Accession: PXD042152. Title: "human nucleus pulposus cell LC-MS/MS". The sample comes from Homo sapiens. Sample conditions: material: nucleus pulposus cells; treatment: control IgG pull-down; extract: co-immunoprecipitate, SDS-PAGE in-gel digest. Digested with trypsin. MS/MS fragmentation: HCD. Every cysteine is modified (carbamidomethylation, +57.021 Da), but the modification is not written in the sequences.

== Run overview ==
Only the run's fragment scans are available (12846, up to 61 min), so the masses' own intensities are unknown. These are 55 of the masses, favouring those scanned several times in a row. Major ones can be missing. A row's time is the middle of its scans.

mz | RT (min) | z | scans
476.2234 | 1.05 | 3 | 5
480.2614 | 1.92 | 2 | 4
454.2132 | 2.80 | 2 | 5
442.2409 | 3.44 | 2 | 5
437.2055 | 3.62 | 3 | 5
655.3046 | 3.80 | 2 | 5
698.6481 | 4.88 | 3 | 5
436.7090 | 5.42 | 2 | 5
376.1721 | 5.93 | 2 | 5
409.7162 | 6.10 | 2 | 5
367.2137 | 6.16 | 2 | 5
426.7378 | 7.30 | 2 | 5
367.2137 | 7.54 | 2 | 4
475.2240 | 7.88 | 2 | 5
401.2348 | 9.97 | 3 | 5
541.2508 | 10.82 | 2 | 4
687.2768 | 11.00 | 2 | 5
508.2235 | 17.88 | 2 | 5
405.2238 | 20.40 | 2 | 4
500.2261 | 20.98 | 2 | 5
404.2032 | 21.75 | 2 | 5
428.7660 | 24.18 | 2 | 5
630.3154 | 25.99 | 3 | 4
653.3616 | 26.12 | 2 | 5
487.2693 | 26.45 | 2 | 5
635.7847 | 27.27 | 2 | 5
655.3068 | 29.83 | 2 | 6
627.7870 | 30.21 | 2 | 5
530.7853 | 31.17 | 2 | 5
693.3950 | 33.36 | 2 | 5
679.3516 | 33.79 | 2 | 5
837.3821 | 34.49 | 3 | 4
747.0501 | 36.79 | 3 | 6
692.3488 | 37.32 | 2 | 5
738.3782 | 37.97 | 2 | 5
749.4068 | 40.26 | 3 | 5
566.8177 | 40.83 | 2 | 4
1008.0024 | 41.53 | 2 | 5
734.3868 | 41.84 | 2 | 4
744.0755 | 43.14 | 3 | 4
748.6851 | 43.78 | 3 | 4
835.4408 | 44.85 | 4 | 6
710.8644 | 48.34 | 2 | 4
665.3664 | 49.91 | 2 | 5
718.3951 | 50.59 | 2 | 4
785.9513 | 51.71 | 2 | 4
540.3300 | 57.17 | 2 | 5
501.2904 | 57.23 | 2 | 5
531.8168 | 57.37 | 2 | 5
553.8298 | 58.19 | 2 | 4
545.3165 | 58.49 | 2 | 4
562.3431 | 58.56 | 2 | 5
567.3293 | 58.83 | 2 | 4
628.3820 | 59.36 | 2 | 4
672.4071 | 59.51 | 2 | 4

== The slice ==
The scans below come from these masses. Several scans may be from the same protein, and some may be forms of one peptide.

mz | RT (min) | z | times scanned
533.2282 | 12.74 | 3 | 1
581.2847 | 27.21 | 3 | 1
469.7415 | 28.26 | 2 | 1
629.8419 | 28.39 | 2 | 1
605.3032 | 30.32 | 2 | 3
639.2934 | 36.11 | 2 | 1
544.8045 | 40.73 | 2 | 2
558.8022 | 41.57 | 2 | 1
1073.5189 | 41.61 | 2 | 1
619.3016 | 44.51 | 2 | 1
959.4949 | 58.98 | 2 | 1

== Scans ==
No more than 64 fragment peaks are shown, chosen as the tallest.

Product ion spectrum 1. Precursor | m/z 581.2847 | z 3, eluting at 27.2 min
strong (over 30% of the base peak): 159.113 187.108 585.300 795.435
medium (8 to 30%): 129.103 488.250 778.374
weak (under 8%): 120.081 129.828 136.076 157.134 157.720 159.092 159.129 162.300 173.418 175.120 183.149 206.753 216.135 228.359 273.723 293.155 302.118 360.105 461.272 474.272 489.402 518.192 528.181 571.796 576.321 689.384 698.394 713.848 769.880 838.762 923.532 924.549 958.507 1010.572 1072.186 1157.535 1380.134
Candidates, best first:
* SVEDDWSKPLPPSER [0.99]
Assignments: 175.120 is y1; 488.250 is y4; 585.300 is y5; 293.155 is y5++; 698.394 is y6; 795.435 is y7; 923.532 is y8; 1010.572 is y9; 713.848 is y12++; 778.374 is y13++; 187.108 is b2; 1157.535 is b10; 159.113 is a2; 216.135 is int. SK; 360.105 is int. EDD; 159.092 is immonium W

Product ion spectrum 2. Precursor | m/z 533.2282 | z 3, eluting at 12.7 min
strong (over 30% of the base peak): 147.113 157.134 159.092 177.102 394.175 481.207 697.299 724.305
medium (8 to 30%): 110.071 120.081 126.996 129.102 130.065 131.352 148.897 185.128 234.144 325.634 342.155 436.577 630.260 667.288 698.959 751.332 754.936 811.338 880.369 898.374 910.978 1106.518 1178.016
Candidates, best first:
* GFHDKDSSGWSCSK [0.99]
Assignments: 147.113 is y1; 234.144 is y2; 394.175 is y3; 481.207 is y4; 667.288 is y5; 724.305 is y6; 811.338 is y7; 898.374 is y8; 697.299 is y12++; 342.155 is b3; 129.102 is y1-H2O; 325.634 is y5-NH3++; 880.369 is y8-H2O; 177.102 is a2; 110.071 is immonium H; 120.081 is immonium F; 159.092 is immonium W

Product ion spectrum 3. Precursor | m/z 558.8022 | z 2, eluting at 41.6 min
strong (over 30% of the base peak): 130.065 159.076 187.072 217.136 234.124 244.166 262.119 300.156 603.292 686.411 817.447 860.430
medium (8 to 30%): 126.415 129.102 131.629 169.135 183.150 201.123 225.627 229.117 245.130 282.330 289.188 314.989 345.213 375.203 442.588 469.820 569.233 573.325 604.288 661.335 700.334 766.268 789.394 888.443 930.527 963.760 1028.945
Candidates, best first:
* DALMIS(fo)LTPK [0.85]
Assignments: 244.166 is y2; 345.213 is y3; 573.325 is y5; 686.411 is y6; 817.447 is y7; 930.527 is y8; 187.072 is b2; 300.156 is b3; 129.102 is y1-H2O; 159.076 is a2; 201.123 is int. IS(fo)-CO; 217.136 is int. LM-CO; 229.117 is int. IS(fo); 245.130 is int. LM

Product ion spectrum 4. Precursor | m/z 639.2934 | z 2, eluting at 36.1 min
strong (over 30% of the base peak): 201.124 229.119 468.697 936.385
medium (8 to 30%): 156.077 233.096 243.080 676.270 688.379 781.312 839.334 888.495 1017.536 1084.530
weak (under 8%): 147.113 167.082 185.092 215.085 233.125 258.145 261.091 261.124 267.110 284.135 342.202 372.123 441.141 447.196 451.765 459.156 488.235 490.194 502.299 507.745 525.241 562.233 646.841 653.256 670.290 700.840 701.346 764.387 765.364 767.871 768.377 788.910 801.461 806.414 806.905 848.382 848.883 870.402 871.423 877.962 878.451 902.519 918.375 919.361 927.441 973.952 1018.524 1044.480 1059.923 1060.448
Candidates, best first:
* DLIPYNDYQH [0.99]
Assignments: 156.077 is y1; 284.135 is y2; 447.196 is y3; 676.270 is y5; 839.334 is y6; 936.385 is y7; 468.697 is y7++; 525.241 is y8++; 229.119 is b2; 342.202 is b3; 267.110 is y2-NH3; 918.375 is y7-H2O; 919.361 is y7-NH3; 201.124 is a2; 261.124 is int. PY; 490.194 is int. PYND; 653.256 is int. PYNDY; 781.312 is int. PYNDYQ

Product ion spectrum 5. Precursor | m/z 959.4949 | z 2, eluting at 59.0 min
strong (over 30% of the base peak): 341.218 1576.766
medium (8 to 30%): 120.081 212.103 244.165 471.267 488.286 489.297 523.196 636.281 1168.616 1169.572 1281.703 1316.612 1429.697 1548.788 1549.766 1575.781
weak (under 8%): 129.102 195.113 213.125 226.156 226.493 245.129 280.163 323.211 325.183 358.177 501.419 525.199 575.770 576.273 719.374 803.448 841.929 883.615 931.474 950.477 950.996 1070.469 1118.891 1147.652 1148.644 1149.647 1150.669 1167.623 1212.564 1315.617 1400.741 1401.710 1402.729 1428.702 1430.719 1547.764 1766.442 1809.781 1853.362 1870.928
Candidates, best first: unknown

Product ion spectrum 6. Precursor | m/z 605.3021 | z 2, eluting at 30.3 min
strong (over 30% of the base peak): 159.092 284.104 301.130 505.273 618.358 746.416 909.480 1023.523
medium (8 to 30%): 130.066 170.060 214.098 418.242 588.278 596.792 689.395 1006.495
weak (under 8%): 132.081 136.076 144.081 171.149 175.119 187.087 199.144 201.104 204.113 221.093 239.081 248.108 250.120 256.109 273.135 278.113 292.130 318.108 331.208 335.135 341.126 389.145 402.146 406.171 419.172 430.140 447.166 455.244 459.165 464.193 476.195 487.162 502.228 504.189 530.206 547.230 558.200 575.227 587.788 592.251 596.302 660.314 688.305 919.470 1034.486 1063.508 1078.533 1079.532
Candidates, best first:
* WNYGALSSGVR [0.99]
Assignments: 175.119 is y1; 331.208 is y3; 418.242 is y4; 505.273 is y5; 618.358 is y6; 689.395 is y7; 746.416 is y8; 909.480 is y9; 455.244 is y9++; 1023.523 is y10; 301.130 is b2; 464.193 is b3; 592.251 is b5; 1006.495 is y10-NH3; 284.104 is b2-NH3; 447.166 is b3-NH3; 504.189 is b4-NH3; 575.227 is b5-NH3; 688.305 is b6-NH3; 273.135 is a2; 596.302 is prec-H2O++; 596.792 is prec-NH3++; 221.093 is int. YG; 250.120 is int. NY-CO; 278.113 is int. NY; 292.130 is int. YGA; 335.135 is int. NYG; 406.171 is int. NYGA; 136.076 is immonium Y; 159.092 is immonium W

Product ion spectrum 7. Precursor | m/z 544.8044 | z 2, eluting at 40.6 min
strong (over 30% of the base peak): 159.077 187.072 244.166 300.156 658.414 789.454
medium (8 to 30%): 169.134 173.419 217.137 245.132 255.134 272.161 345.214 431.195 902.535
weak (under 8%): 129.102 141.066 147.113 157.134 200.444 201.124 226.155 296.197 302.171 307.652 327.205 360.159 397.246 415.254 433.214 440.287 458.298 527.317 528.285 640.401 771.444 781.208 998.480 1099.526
Compared with scan 3, the neutral mass is about 28.00 Da lighter. Recurring here: that scan's b2, b3, y2 and y3. Shifted by that mass: that scan's y6 to 658.414, y7 to 789.454, y8 to 902.535.
Candidates, best first:
* DALMISLTPK [0.99]
Assignments: 147.113 is y1; 244.166 is y2; 345.214 is y3; 458.298 is y4; 658.414 is y6; 789.454 is y7; 902.535 is y8; 187.072 is b2; 300.156 is b3; 431.195 is b4; 129.102 is y1-H2O; 226.155 is y2-H2O; 327.205 is y3-H2O; 440.287 is y4-H2O; 527.317 is y5-H2O; 640.401 is y6-H2O; 771.444 is y7-H2O; 159.077 is a2; 272.161 is a3; 201.124 is int. IS; 217.137 is int. LM-CO; 245.132 is int. LM; 302.171 is int. SLT; 415.254 is int. ISLT

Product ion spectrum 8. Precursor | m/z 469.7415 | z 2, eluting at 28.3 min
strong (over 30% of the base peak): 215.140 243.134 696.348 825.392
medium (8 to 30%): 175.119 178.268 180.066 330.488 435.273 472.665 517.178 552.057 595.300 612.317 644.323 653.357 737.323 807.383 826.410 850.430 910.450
Candidates, best first:
* LETCFLR [0.99]
Assignments: 175.119 is y1; 435.273 is y3; 595.300 is y4; 696.348 is y5; 825.392 is y6; 243.134 is b2; 807.383 is y6-H2O; 215.140 is a2

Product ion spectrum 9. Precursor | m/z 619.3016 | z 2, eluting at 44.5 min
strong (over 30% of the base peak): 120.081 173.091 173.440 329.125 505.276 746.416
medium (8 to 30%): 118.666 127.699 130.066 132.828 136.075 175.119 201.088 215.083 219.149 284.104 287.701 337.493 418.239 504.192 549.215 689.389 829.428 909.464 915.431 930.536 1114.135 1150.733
Compared with scan 6, this peptide measures about 28.00 Da heavier. The peaks in common include that scan's y1, y4, y5, y7, y8 and y9. Moved by the same mass: scan 6's b2 to 329.125.
Candidates, best first:
* (fo)-WNYGALSSGVR [0.90]
Assignments: 175.119 is y1; 418.239 is y4; 505.276 is y5; 689.389 is y7; 746.416 is y8; 909.464 is y9; 215.083 is b1; 329.125 is b2; 549.215 is b4; 136.075 is immonium Y

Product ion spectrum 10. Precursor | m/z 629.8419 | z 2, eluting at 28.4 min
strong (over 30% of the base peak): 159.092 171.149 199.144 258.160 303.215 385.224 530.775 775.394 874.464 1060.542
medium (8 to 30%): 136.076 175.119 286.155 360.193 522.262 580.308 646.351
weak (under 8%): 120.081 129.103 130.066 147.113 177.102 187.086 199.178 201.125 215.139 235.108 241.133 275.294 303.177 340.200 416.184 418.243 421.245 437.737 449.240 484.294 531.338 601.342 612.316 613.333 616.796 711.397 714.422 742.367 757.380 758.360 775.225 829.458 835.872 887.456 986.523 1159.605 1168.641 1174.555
Candidates, best first:
* VVWVEDLDKR [0.99]
Assignments: 175.119 is y1; 303.215 is y2; 418.243 is y3; 646.351 is y5; 775.394 is y6; 874.464 is y7; 437.737 is y7++; 1060.542 is y8; 530.775 is y8++; 1159.605 is y9; 580.308 is y9++; 199.144 is b2; 385.224 is b3; 484.294 is b4; 613.333 is b5; 757.380 is y6-H2O; 758.360 is y6-NH3; 522.262 is y8-NH3++; 171.149 is a2; 258.160 is int. VW-CO; 286.155 is int. VW; 159.092 is immonium W
Looks chimeric with: VRPCVVYGGADIGQQIR [z=3] - 601.342 is y5; 711.397 is b6; 714.422 is y6; 829.458 is y7

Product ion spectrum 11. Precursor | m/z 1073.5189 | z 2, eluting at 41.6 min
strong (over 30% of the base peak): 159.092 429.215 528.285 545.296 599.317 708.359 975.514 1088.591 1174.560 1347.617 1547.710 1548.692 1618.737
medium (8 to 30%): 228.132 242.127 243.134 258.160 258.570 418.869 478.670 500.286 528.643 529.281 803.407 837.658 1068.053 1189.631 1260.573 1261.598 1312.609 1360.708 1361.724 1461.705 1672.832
Candidates, best first:
* LEWVASISSGGSTYYPDSVK [0.90]
Assignments: 545.296 is y5; 708.359 is y6; 1260.573 is y12; 1347.617 is y13; 1547.710 is y15; 1618.737 is y16; 243.134 is b2; 429.215 is b3; 528.285 is b4; 599.317 is b5; 1174.560 is b12; 500.286 is a4; 159.092 is immonium W

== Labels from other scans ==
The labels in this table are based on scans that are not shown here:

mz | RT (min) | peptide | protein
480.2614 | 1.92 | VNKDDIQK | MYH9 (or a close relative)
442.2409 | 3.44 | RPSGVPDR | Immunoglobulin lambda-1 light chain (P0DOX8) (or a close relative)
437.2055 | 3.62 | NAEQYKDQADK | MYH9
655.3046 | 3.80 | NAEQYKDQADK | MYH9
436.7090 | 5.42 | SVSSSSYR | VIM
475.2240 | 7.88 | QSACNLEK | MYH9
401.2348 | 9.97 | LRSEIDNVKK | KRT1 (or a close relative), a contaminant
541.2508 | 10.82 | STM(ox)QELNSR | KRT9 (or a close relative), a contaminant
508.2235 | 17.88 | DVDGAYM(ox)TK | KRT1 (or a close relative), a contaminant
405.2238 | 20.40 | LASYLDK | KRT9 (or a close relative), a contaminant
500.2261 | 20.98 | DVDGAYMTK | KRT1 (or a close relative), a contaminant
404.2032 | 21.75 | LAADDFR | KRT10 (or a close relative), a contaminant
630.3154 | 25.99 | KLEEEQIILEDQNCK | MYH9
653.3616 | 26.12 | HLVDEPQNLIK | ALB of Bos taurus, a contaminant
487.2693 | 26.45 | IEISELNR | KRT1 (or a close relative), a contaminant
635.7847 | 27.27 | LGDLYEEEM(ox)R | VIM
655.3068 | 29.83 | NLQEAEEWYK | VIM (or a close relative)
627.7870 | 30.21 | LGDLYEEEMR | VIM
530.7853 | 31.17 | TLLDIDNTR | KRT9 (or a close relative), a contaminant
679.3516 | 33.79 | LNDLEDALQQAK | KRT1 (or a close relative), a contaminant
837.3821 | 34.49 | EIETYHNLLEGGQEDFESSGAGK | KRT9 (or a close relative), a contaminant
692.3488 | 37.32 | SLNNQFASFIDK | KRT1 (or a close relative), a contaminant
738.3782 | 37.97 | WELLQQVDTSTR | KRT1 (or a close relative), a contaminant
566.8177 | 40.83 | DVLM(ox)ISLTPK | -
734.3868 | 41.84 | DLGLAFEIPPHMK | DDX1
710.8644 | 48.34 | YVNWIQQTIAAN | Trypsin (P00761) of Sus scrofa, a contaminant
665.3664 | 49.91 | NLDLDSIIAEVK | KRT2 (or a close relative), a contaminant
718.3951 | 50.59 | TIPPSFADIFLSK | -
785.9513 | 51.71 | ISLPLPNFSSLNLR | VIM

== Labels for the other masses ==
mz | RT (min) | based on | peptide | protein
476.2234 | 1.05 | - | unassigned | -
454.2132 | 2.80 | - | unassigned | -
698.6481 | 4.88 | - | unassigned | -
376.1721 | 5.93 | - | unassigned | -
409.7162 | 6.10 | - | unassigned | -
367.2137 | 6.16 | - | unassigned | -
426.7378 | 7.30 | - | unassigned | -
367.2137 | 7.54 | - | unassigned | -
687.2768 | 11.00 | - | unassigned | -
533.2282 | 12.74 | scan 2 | GFHDKDSSGWSCSK | DDX3Y
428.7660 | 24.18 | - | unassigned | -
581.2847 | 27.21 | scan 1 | SVEDDWSKPLPPSER | DDX3Y
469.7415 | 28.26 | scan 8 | LETCFLR | FBN1
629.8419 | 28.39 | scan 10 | VVWVEDLDKR | DDX3Y
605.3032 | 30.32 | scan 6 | WNYGALSSGVR | -
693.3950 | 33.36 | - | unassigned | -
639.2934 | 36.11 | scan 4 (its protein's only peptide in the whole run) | DLIPYNDYQH | COL14A1 (rests on one peptide)
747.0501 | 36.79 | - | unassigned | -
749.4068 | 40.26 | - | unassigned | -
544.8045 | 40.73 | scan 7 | DALMISLTPK | -
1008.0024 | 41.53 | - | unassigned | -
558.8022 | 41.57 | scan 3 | DALMIS(fo)LTPK | -
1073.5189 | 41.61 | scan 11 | LEWVASISSGGSTYYPDSVK | -
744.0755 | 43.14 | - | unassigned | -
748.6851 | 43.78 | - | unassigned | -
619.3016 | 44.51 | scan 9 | (fo)-WNYGALSSGVR | -
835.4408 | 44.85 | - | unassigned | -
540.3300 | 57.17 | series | probably an ethoxylated polymer, one of a series 44.026 Da apart in neutral mass | -
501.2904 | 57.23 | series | probably an ethoxylated polymer, one of a series 44.026 Da apart in neutral mass | -
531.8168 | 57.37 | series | probably an ethoxylated polymer, one of a series 44.026 Da apart in neutral mass | -
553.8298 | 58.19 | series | probably an ethoxylated polymer, one of a series 44.026 Da apart in neutral mass | -
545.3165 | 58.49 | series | probably an ethoxylated polymer, one of a series 44.026 Da apart in neutral mass | -
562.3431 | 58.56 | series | probably an ethoxylated polymer, one of a series 44.026 Da apart in neutral mass | -
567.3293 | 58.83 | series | probably an ethoxylated polymer, one of a series 44.026 Da apart in neutral mass | -
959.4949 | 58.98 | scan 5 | unassigned | -
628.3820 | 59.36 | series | probably an ethoxylated polymer, one of a series 44.026 Da apart in neutral mass | -
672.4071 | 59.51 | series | probably an ethoxylated polymer, one of a series 44.026 Da apart in neutral mass | -

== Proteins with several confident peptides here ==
- Scans 1, 2 and 10: 3 peptides of ATP-dependent RNA helicase DDX3Y (DDX3Y, O15523). These scans cover residues 51-64, 129-143 and 417-426 of its 660 residues.